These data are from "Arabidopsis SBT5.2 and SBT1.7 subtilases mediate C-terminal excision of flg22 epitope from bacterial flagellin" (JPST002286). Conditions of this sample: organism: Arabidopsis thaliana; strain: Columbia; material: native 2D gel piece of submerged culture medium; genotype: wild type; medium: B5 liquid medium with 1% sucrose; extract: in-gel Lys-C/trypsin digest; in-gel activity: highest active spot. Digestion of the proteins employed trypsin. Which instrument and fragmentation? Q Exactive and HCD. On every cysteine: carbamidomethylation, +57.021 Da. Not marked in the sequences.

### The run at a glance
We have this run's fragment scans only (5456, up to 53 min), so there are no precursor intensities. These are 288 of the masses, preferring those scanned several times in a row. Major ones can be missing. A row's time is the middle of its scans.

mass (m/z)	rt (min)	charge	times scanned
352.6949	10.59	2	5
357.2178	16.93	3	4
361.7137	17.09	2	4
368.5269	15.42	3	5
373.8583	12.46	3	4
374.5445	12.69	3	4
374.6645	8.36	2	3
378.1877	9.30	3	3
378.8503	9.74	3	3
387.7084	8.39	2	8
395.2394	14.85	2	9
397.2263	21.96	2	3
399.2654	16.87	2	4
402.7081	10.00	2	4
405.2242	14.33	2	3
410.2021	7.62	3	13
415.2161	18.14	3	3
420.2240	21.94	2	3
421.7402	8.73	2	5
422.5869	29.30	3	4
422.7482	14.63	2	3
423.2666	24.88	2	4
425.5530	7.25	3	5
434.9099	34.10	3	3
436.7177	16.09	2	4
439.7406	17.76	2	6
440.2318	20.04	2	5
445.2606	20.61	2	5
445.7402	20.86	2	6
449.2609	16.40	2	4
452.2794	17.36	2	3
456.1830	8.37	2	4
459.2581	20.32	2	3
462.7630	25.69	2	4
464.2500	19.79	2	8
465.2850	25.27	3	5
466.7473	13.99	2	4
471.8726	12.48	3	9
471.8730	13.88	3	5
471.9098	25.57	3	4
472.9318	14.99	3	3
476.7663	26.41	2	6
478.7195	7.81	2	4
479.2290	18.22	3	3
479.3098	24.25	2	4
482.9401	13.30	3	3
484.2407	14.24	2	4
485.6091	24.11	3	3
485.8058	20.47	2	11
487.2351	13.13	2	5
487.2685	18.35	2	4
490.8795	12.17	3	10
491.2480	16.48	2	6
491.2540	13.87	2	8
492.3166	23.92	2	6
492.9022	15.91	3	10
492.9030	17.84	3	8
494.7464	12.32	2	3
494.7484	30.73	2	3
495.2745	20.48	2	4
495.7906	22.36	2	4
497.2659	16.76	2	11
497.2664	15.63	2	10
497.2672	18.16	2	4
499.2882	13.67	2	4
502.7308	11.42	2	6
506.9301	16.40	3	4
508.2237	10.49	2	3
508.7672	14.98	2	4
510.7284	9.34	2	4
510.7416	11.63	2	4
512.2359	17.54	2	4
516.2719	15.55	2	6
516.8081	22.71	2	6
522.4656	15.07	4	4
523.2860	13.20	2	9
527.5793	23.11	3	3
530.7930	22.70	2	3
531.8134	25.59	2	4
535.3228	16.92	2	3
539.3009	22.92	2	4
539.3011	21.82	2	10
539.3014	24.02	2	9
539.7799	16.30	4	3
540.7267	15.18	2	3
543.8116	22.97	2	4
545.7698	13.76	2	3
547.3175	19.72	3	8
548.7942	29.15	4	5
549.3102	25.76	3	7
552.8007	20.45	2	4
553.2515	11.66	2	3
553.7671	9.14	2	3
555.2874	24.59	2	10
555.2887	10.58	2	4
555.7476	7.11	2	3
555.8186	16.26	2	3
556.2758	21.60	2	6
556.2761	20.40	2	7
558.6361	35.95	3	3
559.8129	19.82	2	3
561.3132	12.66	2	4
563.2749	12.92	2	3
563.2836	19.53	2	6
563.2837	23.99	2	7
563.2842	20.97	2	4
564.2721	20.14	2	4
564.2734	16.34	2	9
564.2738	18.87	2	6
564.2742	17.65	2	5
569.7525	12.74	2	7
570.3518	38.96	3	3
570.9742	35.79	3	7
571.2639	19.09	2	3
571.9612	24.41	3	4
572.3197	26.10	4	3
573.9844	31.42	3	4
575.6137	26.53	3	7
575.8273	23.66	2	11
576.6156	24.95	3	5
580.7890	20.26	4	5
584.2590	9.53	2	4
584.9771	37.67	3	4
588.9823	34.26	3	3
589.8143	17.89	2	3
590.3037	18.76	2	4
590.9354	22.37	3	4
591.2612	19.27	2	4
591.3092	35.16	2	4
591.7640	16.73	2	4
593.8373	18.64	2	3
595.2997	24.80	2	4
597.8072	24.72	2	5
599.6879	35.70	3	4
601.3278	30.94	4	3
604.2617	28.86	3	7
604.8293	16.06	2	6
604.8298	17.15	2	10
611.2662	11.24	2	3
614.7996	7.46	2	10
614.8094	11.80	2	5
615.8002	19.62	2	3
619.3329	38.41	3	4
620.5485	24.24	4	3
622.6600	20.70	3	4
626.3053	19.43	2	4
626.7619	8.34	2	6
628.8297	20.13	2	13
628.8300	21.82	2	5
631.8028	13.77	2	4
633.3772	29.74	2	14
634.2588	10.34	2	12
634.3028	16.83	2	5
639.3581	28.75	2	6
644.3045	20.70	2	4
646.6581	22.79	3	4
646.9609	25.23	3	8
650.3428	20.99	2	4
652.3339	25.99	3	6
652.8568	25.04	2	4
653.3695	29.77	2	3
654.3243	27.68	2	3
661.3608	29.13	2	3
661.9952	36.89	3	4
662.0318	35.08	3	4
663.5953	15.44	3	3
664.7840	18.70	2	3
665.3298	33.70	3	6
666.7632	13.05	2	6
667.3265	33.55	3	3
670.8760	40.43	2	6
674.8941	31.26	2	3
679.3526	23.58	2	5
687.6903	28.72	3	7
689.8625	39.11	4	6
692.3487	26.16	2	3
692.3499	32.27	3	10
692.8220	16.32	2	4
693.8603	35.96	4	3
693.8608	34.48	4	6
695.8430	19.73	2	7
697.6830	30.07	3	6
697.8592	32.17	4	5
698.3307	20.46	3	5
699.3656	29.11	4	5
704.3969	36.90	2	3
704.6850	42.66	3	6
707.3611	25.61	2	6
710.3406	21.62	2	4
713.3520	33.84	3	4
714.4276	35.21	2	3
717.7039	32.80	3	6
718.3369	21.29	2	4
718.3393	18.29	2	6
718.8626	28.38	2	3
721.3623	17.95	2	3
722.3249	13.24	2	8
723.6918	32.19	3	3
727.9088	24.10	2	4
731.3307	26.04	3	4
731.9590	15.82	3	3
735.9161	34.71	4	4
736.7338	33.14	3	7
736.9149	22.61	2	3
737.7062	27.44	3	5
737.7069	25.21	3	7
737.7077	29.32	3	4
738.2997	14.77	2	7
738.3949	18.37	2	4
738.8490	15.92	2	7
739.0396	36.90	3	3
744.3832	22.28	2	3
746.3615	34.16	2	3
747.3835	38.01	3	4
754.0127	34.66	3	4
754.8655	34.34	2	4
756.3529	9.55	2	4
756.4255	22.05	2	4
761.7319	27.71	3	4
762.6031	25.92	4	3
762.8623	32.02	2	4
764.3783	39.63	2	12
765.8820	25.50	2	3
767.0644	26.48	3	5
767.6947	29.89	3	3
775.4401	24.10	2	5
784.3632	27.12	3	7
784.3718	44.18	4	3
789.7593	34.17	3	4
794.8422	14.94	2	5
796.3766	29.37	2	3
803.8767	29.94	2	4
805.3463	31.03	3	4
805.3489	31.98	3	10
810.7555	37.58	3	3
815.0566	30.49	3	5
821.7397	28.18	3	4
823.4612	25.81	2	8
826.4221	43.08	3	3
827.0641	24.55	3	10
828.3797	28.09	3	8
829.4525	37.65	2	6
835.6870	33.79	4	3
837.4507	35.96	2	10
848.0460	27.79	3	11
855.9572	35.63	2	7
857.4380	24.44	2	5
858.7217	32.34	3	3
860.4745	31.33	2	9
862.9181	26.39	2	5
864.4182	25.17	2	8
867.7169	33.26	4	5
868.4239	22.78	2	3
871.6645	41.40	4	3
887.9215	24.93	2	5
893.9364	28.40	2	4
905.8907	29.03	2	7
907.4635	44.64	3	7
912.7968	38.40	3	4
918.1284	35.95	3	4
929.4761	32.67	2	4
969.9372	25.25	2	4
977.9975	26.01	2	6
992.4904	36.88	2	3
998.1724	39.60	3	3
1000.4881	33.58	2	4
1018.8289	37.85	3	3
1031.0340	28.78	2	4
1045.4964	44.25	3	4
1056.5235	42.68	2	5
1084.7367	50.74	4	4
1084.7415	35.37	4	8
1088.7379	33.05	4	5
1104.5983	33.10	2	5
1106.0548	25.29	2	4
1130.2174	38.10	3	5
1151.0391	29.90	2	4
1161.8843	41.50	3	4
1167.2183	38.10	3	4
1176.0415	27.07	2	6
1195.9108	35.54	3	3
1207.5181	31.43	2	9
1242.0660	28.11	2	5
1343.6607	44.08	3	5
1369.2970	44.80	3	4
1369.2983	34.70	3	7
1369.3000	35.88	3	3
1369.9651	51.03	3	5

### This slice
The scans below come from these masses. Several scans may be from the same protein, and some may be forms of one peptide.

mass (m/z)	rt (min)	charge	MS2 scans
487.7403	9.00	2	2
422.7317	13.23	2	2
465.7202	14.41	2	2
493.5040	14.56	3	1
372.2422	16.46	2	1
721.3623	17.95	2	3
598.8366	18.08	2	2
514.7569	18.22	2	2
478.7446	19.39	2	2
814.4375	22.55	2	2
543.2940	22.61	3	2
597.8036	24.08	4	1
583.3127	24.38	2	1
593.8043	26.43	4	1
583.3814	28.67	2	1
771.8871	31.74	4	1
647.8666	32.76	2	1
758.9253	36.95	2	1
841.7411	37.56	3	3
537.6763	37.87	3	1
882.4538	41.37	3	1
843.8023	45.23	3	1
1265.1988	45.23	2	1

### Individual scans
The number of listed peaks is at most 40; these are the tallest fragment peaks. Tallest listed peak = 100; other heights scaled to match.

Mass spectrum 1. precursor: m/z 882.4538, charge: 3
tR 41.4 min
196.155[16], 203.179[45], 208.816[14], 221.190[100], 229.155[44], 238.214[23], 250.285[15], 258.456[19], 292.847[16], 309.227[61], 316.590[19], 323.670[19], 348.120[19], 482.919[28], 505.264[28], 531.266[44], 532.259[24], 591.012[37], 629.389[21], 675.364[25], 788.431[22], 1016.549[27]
Peptide call: FTPISSFPSAFNYGIDIIGISVGDK, toss-up, 60%
Source protein: Aspartyl protease AED1 (AED1, Q9LEW3, Arabidopsis thaliana), if the peptide is right
Peak labels: 505.264 is y5 | 1016.549 is y10 | 675.364 is y7

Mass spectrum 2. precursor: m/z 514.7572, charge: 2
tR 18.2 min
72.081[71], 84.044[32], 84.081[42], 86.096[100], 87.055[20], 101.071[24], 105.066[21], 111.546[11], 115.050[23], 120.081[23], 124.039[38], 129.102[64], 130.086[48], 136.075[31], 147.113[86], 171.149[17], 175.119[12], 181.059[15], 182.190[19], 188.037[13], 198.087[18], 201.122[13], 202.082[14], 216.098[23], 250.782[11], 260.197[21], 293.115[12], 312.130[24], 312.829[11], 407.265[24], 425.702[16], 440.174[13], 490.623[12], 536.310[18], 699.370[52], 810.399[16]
Peptide call: GGSQYEFIK, near certain, 99%
Source protein: Probable inactive purple acid phosphatase 2 (PAP2, Q9LMG7, Arabidopsis thaliana)
Peak labels: 86.096 is imm. L/I | 147.113 is y1 | 129.102 is y1-H2O | 699.370 is y5 | 130.086 is y1-NH3 | 84.081 is imm. K-NH3 | 84.044 is imm. E-H2O | 136.075 is imm. Y | 312.130 is b4-H2O | 101.071 is imm. Q | 407.265 is y3 | 120.081 is imm. F | 115.050 is b2 | 216.098 is int. SQ | 260.197 is y2 | 87.055 is a2 | 536.310 is y4 | 198.087 is int. SQ-H2O | 810.399 is y6-NH3 | 202.082 is b3 | 293.115 is int. YE

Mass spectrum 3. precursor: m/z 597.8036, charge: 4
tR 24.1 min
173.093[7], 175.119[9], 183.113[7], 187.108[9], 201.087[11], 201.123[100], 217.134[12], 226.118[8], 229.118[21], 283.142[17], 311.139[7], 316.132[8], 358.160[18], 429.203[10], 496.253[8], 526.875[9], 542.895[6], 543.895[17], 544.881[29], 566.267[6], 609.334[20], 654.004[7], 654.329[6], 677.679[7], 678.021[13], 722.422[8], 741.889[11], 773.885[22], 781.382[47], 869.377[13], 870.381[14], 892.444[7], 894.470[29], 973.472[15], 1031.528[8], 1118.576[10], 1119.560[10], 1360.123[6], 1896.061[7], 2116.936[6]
Peptide call: DIEALGDKPAM(+15.99)ISHIGDISYAR, near certain, 99%
Source protein: Probable inactive purple acid phosphatase 2 (PAP2, Q9LMG7, Arabidopsis thaliana)
Peak labels: 201.123 is a2 | 781.382 is y7 | 894.470 is y8 | 773.885 is y14^2+ | 229.118 is b2 | 609.334 is y5 | 358.160 is b3 | 741.889 is y14-CH4SO^2+ | 201.087 is int. EA | 1118.576 is y10 | 429.203 is b4 | 175.119 is y1 | 1031.528 is y9 | 316.132 is int. PAM(+15.99) | 496.253 is y4 | 654.004 is y18^3+ | 677.679 is y19^3+ | 173.093 is int. EA-CO

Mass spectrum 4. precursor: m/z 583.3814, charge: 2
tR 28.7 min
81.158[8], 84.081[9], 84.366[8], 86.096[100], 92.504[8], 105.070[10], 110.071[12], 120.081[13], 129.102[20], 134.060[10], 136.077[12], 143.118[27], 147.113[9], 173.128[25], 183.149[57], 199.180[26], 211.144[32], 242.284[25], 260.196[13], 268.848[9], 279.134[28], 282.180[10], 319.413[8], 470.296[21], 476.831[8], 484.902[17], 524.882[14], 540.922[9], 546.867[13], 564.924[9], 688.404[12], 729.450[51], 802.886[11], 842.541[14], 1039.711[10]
Peptide call: LIPIAVEGIIK, near certain, 99%
Source protein: Protein SEED AND ROOT HAIR PROTECTIVE PROTEIN (SRPP, O81417, Arabidopsis thaliana)
Peak labels: 86.096 is imm. L/I | 729.450 is y7 | 199.180 is a2 | 470.296 is y9^2+ | 129.102 is y1-H2O | 842.541 is y8 | 260.196 is y2 | 282.180 is int. PIA | 147.113 is y1 | 84.081 is imm. K-NH3

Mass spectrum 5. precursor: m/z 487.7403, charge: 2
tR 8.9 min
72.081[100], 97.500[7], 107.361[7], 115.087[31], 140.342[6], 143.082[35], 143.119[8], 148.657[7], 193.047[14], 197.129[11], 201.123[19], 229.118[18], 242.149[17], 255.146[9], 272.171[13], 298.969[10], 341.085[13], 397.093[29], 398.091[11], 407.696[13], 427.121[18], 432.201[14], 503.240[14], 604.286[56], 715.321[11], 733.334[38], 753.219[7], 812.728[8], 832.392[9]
Peptide call: AAVETACPR, near certain, 99%
Source protein: Peroxidase 32 (PER32, Q9LHB9, Arabidopsis thaliana)
Peak labels: 72.081 is imm. V | 604.286 is y5 | 733.334 is y6 | 143.082 is b2 | 115.087 is a2 | 201.123 is int. VE-CO | 229.118 is int. VE | 242.149 is b3 | 432.201 is y3 | 503.240 is y4 | 407.696 is y7-H2O^2+ | 272.171 is y2 | 715.321 is y6-H2O | 832.392 is y7 | 255.146 is y2-NH3

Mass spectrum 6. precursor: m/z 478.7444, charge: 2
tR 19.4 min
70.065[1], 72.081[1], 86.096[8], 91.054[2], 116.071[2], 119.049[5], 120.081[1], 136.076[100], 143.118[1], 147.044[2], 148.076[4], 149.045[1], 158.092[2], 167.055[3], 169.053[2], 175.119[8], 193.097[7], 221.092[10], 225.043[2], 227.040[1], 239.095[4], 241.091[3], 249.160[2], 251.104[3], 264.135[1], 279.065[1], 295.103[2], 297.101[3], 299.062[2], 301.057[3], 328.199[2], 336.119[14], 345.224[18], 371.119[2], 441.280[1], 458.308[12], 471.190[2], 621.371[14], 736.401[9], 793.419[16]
Peptide call: YGDYIGIR, near certain, 99%
Source protein: PLAT domain-containing protein 2 (PLAT2, Q9SIE7, Arabidopsis thaliana)
Peak labels: 136.076 is imm. Y | 345.224 is y3 | 793.419 is y7 | 621.371 is y5 | 336.119 is b3 | 458.308 is y4 | 221.092 is b2 | 736.401 is y6 | 86.096 is imm. L/I | 175.119 is y1 | 193.097 is a2 | 328.199 is y3-NH3 | 158.092 is y1-NH3 | 441.280 is y4-NH3

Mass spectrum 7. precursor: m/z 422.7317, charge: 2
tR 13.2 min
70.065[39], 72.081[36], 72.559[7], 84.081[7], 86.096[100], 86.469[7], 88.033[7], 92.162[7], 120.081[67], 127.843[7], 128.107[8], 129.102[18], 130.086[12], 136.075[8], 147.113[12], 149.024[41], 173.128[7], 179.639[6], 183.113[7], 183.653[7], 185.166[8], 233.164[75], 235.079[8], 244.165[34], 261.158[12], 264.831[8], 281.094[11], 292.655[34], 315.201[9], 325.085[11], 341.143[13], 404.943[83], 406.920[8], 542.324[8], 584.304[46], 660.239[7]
Peptide call: FIPGDAPK, very likely, 95%
Source protein: Protein kinase superfamily protein (At5g56890, F4K946, Arabidopsis thaliana)
Peak labels: 86.096 is imm. L/I | 233.164 is a2 | 120.081 is imm. F | 584.304 is y6 | 70.065 is imm. P | 244.165 is y2 | 292.655 is y6^2+ | 129.102 is y1-H2O | 341.143 is int. PGDA | 261.158 is b2 | 147.113 is y1 | 130.086 is y1-NH3 | 315.201 is y3 | 84.081 is imm. K-NH3

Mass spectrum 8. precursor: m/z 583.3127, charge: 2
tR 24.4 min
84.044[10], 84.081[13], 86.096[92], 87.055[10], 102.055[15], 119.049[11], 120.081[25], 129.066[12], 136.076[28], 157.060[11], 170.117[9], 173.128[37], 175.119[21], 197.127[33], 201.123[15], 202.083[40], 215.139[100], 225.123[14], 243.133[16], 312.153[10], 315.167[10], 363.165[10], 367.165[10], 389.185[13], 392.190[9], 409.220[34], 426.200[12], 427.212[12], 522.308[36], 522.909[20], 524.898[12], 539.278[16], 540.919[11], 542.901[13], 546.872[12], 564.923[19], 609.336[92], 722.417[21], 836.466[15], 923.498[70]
Peptide call: EISNLSISFR, near certain, 99%
Source protein: pectinesterase (At3g47670, A0A384KIQ2, Arabidopsis thaliana)
Peak labels: 215.139 is a2 | 86.096 is imm. L/I | 609.336 is y5 | 923.498 is y8 | 202.083 is int. SN | 173.128 is int. IS-CO | 522.308 is y4 | 409.220 is y3 | 120.081 is imm. F | 722.417 is y6 | 175.119 is y1 | 539.278 is b5-H2O | 243.133 is b2 | 102.055 is a1 | 836.466 is y7 | 201.123 is int. IS | 225.123 is b2-H2O | 426.200 is b4-H2O | 315.167 is int. ISN | 84.044 is imm. E-H2O | 312.153 is b3-H2O | 87.055 is imm. N | 392.190 is y3-NH3

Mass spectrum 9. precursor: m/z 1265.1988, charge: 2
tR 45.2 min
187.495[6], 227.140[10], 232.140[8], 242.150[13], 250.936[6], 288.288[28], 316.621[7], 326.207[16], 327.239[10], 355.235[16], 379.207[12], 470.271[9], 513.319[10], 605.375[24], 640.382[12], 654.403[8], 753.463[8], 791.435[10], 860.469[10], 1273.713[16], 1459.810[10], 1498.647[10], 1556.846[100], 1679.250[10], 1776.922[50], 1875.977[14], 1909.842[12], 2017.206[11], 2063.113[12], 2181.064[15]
Peptide call: IAGILWVGYPGEAGGIAIADIIFGR, near certain, 99%
Source protein: Beta-D-xylosidase 4 (BXL4, Q9FLG1, Arabidopsis thaliana)
Peak labels: 1556.846 is y16 | 1776.922 is y18 | 605.375 is y5 | 355.235 is b4 | 1273.713 is y13 | 1875.977 is y19 | 242.150 is b3 | 379.207 is y3 | 1459.810 is y15 | 327.239 is a4 | 791.435 is y7 | 860.469 is y17^2+ | 753.463 is b7 | 232.140 is y2 | 654.403 is b6

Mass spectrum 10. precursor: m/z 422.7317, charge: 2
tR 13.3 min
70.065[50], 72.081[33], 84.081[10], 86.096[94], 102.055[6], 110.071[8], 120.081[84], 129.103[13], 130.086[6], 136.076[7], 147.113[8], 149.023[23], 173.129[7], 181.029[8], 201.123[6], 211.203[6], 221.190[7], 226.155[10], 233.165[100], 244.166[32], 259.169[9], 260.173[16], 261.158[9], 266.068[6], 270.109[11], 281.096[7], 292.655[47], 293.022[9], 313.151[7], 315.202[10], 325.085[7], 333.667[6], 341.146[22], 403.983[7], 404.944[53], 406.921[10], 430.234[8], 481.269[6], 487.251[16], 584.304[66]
The same precursor as scan 7 and at about the same time. Shared peaks include that scan's b2, y1, y2, y3, y6 and y6^2+.
Peptide call: FIPGDAPK, near certain, 99%
Source protein: Protein kinase superfamily protein (At5g56890, F4K946, Arabidopsis thaliana)
Peak labels: 233.165 is a2 | 86.096 is imm. L/I | 120.081 is imm. F | 584.304 is y6 | 70.065 is imm. P | 292.655 is y6^2+ | 244.166 is y2 | 341.146 is int. PGDA | 487.251 is y5 | 129.103 is y1-H2O | 270.109 is int. PGD | 315.202 is y3 | 84.081 is imm. K-NH3 | 226.155 is y2-H2O | 261.158 is b2 | 147.113 is y1 | 430.234 is y4 | 130.086 is y1-NH3

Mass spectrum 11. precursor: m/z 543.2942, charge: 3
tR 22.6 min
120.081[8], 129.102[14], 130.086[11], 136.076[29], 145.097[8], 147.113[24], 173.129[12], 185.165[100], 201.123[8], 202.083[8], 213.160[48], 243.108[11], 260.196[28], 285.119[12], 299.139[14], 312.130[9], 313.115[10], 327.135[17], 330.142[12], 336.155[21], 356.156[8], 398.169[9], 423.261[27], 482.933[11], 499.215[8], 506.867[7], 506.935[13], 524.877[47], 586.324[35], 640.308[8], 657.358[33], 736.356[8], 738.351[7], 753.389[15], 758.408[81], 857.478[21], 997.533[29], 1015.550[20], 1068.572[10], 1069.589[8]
Peptide call: LVAGNSAGTVTAYYLK, near certain, 99%
Source protein: Probable xyloglucan endotransglucosylase/hydrolase protein 23 (XTH23, Q38910, Arabidopsis thaliana)
Peak labels: 185.165 is a2 | 758.408 is y6 | 213.160 is b2 | 586.324 is y4 | 657.358 is y5 | 136.076 is imm. Y | 997.533 is y9-H2O | 260.196 is y2 | 423.261 is y3 | 147.113 is y1 | 336.155 is int. TAY | 857.478 is y7 | 1015.550 is y9 | 327.135 is int. YY | 753.389 is b9-H2O | 299.139 is int. YY-CO | 129.102 is y1-H2O | 330.142 is int. AGNS | 173.129 is int. TV-CO | 243.108 is int. AGN | 130.086 is y1-NH3 | 1068.572 is y10-H2O | 398.169 is int. AYY | 202.083 is int. NS | 201.123 is int. TV

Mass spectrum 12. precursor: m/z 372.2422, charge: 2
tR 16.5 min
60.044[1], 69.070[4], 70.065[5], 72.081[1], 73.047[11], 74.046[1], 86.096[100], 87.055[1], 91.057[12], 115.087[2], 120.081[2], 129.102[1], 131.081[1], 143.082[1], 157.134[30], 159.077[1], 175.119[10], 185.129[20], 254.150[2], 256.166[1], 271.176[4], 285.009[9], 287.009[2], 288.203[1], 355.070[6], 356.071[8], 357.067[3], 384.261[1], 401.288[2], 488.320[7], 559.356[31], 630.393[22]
Peptide call: IAASILR, very likely, 95%
Source protein: Peroxidase 32 (PER32, Q9LHB9, Arabidopsis thaliana) (or a close relative)
Peak labels: 86.096 is imm. L/I | 559.356 is y5 | 157.134 is a2 | 630.393 is y6 | 185.129 is b2 | 175.119 is y1 | 488.320 is y4 | 271.176 is y2-NH3 | 401.288 is y3 | 115.087 is int. AA-CO | 60.044 is imm. S | 159.077 is int. AS | 288.203 is y2 | 143.082 is int. AA | 256.166 is b3 | 131.081 is int. AS-CO | 384.261 is y3-NH3

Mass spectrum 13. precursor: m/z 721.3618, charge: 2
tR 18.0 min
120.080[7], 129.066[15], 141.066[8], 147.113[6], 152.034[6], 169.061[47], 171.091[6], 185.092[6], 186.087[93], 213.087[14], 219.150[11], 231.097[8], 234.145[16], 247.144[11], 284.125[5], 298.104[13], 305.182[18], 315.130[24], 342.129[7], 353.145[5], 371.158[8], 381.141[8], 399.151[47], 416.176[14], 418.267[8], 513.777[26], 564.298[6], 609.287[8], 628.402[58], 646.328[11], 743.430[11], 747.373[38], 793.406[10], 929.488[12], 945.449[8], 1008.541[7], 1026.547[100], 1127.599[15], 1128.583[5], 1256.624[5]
Peptide call: GQETPGEDPLLASK, near certain, 99%
Source protein: Beta-D-xylosidase 4 (BXL4, Q9FLG1, Arabidopsis thaliana)
Peak labels: 1026.547 is y10 | 186.087 is b2 | 628.402 is y6 | 399.151 is b4-NH3 | 169.061 is b2-NH3 | 513.777 is y10^2+ | 315.130 is b3 | 305.182 is y3 | 234.145 is y2 | 1127.599 is y11 | 213.087 is int. DP | 416.176 is b4 | 298.104 is b3-NH3 | 929.488 is y9 | 743.430 is y7 | 418.267 is y4 | 231.097 is int. ET | 609.287 is int. PGEDPL | 1008.541 is y10-H2O | 342.129 is int. EDP | 147.113 is y1 | 185.092 is int. DP-CO | 564.298 is y11^2+ | 284.125 is int. PGE

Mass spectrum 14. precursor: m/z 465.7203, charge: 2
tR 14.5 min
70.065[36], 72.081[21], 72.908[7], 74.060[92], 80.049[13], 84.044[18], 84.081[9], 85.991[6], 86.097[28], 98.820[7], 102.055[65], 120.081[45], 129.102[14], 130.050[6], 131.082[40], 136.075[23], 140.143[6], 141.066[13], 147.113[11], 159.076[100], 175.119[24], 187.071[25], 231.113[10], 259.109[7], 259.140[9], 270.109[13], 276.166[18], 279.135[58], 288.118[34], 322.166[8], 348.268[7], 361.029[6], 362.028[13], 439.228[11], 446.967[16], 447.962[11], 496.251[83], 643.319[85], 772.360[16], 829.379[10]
Peptide call: TGEFGYTR, near certain, 99%
Source protein: Probable inactive purple acid phosphatase 2 (PAP2, Q9LMG7, Arabidopsis thaliana)
Peak labels: 159.076 is b2 | 74.060 is a1 | 643.319 is y5 | 496.251 is y4 | 102.055 is imm. E | 120.081 is imm. F | 131.082 is a2 | 288.118 is b3 | 187.071 is int. GE | 175.119 is y1 | 136.075 is imm. Y | 276.166 is y2 | 84.044 is imm. E-H2O | 772.360 is y6 | 141.066 is b2-H2O | 270.109 is b3-H2O | 439.228 is y3 | 829.379 is y7 | 259.140 is y2-NH3 | 322.166 is y5^2+

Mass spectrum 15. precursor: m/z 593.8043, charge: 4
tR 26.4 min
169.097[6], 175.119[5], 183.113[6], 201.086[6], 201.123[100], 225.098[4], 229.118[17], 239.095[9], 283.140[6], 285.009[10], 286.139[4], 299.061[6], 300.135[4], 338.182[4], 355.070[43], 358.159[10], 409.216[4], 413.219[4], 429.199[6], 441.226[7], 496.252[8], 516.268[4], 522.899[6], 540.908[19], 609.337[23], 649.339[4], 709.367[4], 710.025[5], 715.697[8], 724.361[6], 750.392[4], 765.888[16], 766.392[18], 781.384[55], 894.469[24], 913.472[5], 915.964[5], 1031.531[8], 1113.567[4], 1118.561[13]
Compared with scan 3, the neutral mass is about 16.00 Da lighter. Recurring here: that scan's b4, y1, y4, y5, y7, y8, y9 and y10. Shifted by that mass, divided by the ion's charge: that scan's y14^2+ to 765.888.
Peptide call: DIEALGDKPAMISHIGDISYAR, near certain, 99%
Source protein: Probable inactive purple acid phosphatase 2 (PAP2, Q9LMG7, Arabidopsis thaliana)
Peak labels: 201.123 is a2 | 781.384 is y7 | 894.469 is y8 | 609.337 is y5 | 766.392 is y14^2+ isotope | 229.118 is b2 | 765.888 is y14^2+ | 1118.561 is y10 | 358.159 is b3 | 496.252 is y4 | 1031.531 is y9 | 429.199 is b4 | 724.361 is y6 | 169.097 is int. PA | 201.086 is int. EA | 915.964 is y17^2+ | 175.119 is y1 | 516.268 is y9^2+ | 338.182 is int. ISH | 286.139 is int. LGD | 413.219 is int. PAMI | 225.098 is int. SH | 409.216 is y3

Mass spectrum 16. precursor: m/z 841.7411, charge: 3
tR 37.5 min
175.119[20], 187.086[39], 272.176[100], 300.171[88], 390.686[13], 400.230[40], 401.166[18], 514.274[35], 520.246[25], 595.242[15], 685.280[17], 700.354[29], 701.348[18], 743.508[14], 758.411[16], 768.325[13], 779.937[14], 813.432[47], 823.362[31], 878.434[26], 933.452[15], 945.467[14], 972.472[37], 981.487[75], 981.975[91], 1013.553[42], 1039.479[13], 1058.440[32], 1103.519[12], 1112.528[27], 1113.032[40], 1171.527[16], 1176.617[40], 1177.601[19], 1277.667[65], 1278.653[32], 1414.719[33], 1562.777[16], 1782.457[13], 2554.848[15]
Peptide call: LWFDPTSDFHTYSILWNPQR, near certain, 99%
Source protein: Probable xyloglucan endotransglucosylase/hydrolase protein 23 (XTH23, Q38910, Arabidopsis thaliana)
Peak labels: 272.176 is a2 | 300.171 is b2 | 981.487 is y16^2+ | 1277.667 is y10 | 813.432 is y6 | 1013.553 is y8 | 1113.032 is y18^2+ isotope | 1176.617 is y9 | 400.230 is y3 | 972.472 is y16-H2O^2+ | 514.274 is y4 | 1414.719 is y11 | 700.354 is y5 | 1112.528 is y18^2+ | 175.119 is y1 | 401.166 is int. DPTS | 1103.519 is y18-H2O^2+

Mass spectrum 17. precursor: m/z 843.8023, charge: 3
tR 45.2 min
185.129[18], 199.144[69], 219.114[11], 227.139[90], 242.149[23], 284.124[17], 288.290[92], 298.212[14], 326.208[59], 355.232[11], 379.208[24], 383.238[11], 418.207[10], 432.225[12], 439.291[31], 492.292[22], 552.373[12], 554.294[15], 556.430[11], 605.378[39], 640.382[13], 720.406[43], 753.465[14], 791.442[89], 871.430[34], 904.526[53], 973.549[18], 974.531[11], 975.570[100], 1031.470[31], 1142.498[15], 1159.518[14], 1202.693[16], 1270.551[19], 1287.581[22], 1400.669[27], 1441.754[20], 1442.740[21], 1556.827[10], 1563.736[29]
Same neutral mass as scan 9, at another charge and at about the same time. Shared peaks include that scan's b3, b4, b7, y3, y5, y7 and y16.
Peptide call: IAGILWVGYPGEAGGIAIADIIFGR, near certain, 99%
Source protein: Beta-D-xylosidase 4 (BXL4, Q9FLG1, Arabidopsis thaliana)
Peak labels: 975.570 is y9 | 791.442 is y7 | 904.526 is y8 | 720.406 is y6 | 605.378 is y5 | 379.208 is y3 | 242.149 is b3 | 492.292 is y4 | 1441.754 is b15 | 973.549 is b9 | 185.129 is b2 | 284.124 is int. PGE | 1202.693 is y12 | 753.465 is b7 | 298.212 is int. IAI | 355.232 is b4 | 1556.827 is y16

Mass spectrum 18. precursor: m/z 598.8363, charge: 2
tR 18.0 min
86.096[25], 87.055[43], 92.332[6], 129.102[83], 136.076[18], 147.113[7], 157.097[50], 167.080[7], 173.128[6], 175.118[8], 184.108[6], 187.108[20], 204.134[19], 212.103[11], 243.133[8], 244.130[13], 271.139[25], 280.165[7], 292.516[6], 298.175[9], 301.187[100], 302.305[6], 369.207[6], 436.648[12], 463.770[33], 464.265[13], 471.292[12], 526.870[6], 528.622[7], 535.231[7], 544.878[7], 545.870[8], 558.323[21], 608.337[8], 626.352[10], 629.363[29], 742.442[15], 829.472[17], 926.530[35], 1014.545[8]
Peptide call: GVNPSLASGLPGK, near certain, 99%
Source protein: Non-specific lipid-transfer protein 4 (LTP4, Q9LLR6, Arabidopsis thaliana)
Peak labels: 301.187 is y3 | 129.102 is a2 | 157.097 is b2 | 87.055 is imm. N | 926.530 is y10 | 463.770 is y10^2+ | 629.363 is y7 | 86.096 is imm. L/I | 271.139 is b3 | 558.323 is y6 | 187.108 is y2-NH3 | 204.134 is y2 | 829.472 is y9 | 742.442 is y8 | 471.292 is y5 | 212.103 is int. NP | 298.175 is int. PSL | 280.165 is int. PSL-H2O | 147.113 is y1 | 184.108 is int. NP-CO

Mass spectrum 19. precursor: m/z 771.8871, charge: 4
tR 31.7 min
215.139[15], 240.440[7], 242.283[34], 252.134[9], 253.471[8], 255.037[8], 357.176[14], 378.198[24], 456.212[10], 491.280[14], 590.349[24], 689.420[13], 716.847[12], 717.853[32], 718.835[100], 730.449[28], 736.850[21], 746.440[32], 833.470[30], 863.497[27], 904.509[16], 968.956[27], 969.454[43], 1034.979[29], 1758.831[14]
Peptide call: LTVSFVGNHDGEVHDTVEMLASGVVISGSK, very likely, 90%
Source protein: Probable inactive purple acid phosphatase 2 (PAP2, Q9LMG7, Arabidopsis thaliana)
Peak labels: 969.454 is b18^2+ isotope | 746.440 is y8 | 833.470 is y9 | 968.956 is b18^2+ | 590.349 is y6 | 378.198 is y4 | 904.509 is y10 | 215.139 is b2 | 491.280 is y5 | 689.420 is y7

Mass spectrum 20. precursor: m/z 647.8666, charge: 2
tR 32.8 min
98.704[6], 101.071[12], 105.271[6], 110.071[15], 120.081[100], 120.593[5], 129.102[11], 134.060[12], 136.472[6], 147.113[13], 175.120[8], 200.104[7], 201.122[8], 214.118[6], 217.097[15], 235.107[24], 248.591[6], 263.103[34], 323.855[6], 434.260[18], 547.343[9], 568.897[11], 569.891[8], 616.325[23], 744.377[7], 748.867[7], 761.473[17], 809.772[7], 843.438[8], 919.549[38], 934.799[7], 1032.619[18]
Peptide call: FDLGTLTLSSLK, near certain, 99%
Source protein: L-type lectin-domain containing receptor kinase VIII.2 (LECRK82, Q9LYX1, Arabidopsis thaliana)
Peak labels: 120.081 is imm. F | 919.549 is y9 | 263.103 is b2 | 235.107 is a2 | 1032.619 is y10 | 434.260 is y4 | 761.473 is y7 | 147.113 is y1 | 129.102 is y1-H2O | 547.343 is y5 | 201.122 is int. LS

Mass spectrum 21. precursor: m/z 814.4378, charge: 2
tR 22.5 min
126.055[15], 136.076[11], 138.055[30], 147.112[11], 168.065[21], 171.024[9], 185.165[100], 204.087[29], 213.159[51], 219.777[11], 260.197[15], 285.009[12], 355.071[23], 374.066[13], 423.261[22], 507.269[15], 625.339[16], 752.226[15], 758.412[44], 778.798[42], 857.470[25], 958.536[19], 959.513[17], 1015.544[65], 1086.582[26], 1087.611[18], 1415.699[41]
The same neutral mass as scan 11, at another charge and at about the same time. The peaks in common include that scan's b2, y1, y2, y3, y6, y7 and y9.
Peptide call: LVAGNSAGTVTAYYLK, near certain, 99%
Source protein: Probable xyloglucan endotransglucosylase/hydrolase protein 23 (XTH23, Q38910, Arabidopsis thaliana)
Peak labels: 185.165 is a2 | 1015.544 is y9 | 213.159 is b2 | 758.412 is y6 | 1415.699 is y14 | 1086.582 is y10 | 857.470 is y7 | 423.261 is y3 | 260.197 is y2 | 136.076 is imm. Y | 147.112 is y1

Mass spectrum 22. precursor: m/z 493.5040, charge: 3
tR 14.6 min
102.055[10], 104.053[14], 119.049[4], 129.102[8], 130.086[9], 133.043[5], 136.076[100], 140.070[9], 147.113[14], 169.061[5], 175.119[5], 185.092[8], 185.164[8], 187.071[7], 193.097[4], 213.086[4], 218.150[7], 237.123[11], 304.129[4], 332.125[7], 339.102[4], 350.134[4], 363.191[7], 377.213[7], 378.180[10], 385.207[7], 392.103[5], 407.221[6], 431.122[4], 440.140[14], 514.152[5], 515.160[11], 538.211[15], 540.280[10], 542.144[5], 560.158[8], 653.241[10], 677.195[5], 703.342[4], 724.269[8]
Peptide call: not identified

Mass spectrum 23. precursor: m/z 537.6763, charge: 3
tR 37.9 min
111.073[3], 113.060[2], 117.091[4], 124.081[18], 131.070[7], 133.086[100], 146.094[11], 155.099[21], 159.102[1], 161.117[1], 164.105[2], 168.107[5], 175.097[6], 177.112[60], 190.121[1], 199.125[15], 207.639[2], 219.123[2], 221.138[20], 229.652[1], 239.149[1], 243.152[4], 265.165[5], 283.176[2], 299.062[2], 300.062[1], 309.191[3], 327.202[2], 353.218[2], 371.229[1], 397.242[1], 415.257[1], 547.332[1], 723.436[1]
Peptide call: unassigned

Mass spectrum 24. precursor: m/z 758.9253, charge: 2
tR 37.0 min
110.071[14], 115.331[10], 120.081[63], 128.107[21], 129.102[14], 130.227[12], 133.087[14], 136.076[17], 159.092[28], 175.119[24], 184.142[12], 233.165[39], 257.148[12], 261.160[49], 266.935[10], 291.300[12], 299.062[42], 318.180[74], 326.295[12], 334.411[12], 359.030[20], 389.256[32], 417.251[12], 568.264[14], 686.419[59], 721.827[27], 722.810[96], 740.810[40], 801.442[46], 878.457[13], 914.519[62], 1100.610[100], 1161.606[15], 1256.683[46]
Peptide call: IFGVWLDGVEILR, very likely, 90%
Source protein: hypothetical protein (AT9943_LOCUS11069, A0A7G2EQ97, Arabidopsis thaliana)
Peak labels: 1100.610 is y9 | 318.180 is b3 | 120.081 is imm. F | 914.519 is y8 | 686.419 is y6 | 261.160 is b2 | 801.442 is y7 | 1256.683 is y11 | 233.165 is a2 | 389.256 is a4 | 159.092 is imm. W | 175.119 is y1 | 417.251 is b4

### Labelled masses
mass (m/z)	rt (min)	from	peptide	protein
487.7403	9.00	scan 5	AAVETACPR	PER32
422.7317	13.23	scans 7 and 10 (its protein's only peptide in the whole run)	FIPGDAPK	Protein kinase superfamily protein (F4K946) (rests on one peptide)
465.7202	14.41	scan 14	TGEFGYTR	PAP2
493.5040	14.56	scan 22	unknown	-
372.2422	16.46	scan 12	IAASILR	PER32 (or a close relative)
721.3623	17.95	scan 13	GQETPGEDPLLASK	BXL4
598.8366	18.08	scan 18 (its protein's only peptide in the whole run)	GVNPSLASGLPGK	LTP4 (rests on one peptide)
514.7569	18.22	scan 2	GGSQYEFIK	PAP2
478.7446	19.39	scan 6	YGDYIGIR	PLAT2
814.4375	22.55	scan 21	LVAGNSAGTVTAYYLK	XTH23
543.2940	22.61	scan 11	LVAGNSAGTVTAYYLK	XTH23
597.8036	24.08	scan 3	DIEALGDKPAM(+15.99)ISHIGDISYAR	PAP2
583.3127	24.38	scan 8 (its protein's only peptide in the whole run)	EISNLSISFR	pectinesterase (A0A384KIQ2) (rests on one peptide)
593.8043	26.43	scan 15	DIEALGDKPAMISHIGDISYAR	PAP2
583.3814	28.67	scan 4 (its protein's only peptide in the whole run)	LIPIAVEGIIK	SRPP (rests on one peptide)
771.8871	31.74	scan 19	LTVSFVGNHDGEVHDTVEMLASGVVISGSK	PAP2
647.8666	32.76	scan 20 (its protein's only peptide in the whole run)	FDLGTLTLSSLK	LECRK82 (rests on one peptide)
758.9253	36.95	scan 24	IFGVWLDGVEILR	hypothetical protein (A0A7G2EQ97)
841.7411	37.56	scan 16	LWFDPTSDFHTYSILWNPQR	XTH23
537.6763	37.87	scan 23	unknown	-
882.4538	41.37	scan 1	FTPISSFPSAFNYGIDIIGISVGDK (uncertain)	AED1, if the peptide is right
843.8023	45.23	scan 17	IAGILWVGYPGEAGGIAIADIIFGR	BXL4
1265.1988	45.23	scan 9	IAGILWVGYPGEAGGIAIADIIFGR	BXL4

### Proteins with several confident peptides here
- Scans 2, 3, 14, 15 and 19: 4 peptides of Probable inactive purple acid phosphatase 2 (PAP2, Q9LMG7, Arabidopsis thaliana). These scans cover residues 290-311, 417-425, 544-551 and 559-588 of its 656 residues.
- Scans 5 and 12: 2 peptides of Peroxidase 32 (PER32, Q9LHB9, Arabidopsis thaliana). These scans cover residues 61-67 and 114-122 of its 352 residues. 1 of the peptides could also come from a close relative.
- Scans 9, 13 and 17: 2 peptides of Beta-D-xylosidase 4 (BXL4, Q9FLG1, Arabidopsis thaliana). These scans cover residues 185-198 and 561-585 of its 784 residues.
- Scans 11, 16 and 21: 2 peptides of Probable xyloglucan endotransglucosylase/hydrolase protein 23 (XTH23, Q38910, Arabidopsis thaliana). These scans cover residues 77-92 and 134-153 of its 286 residues.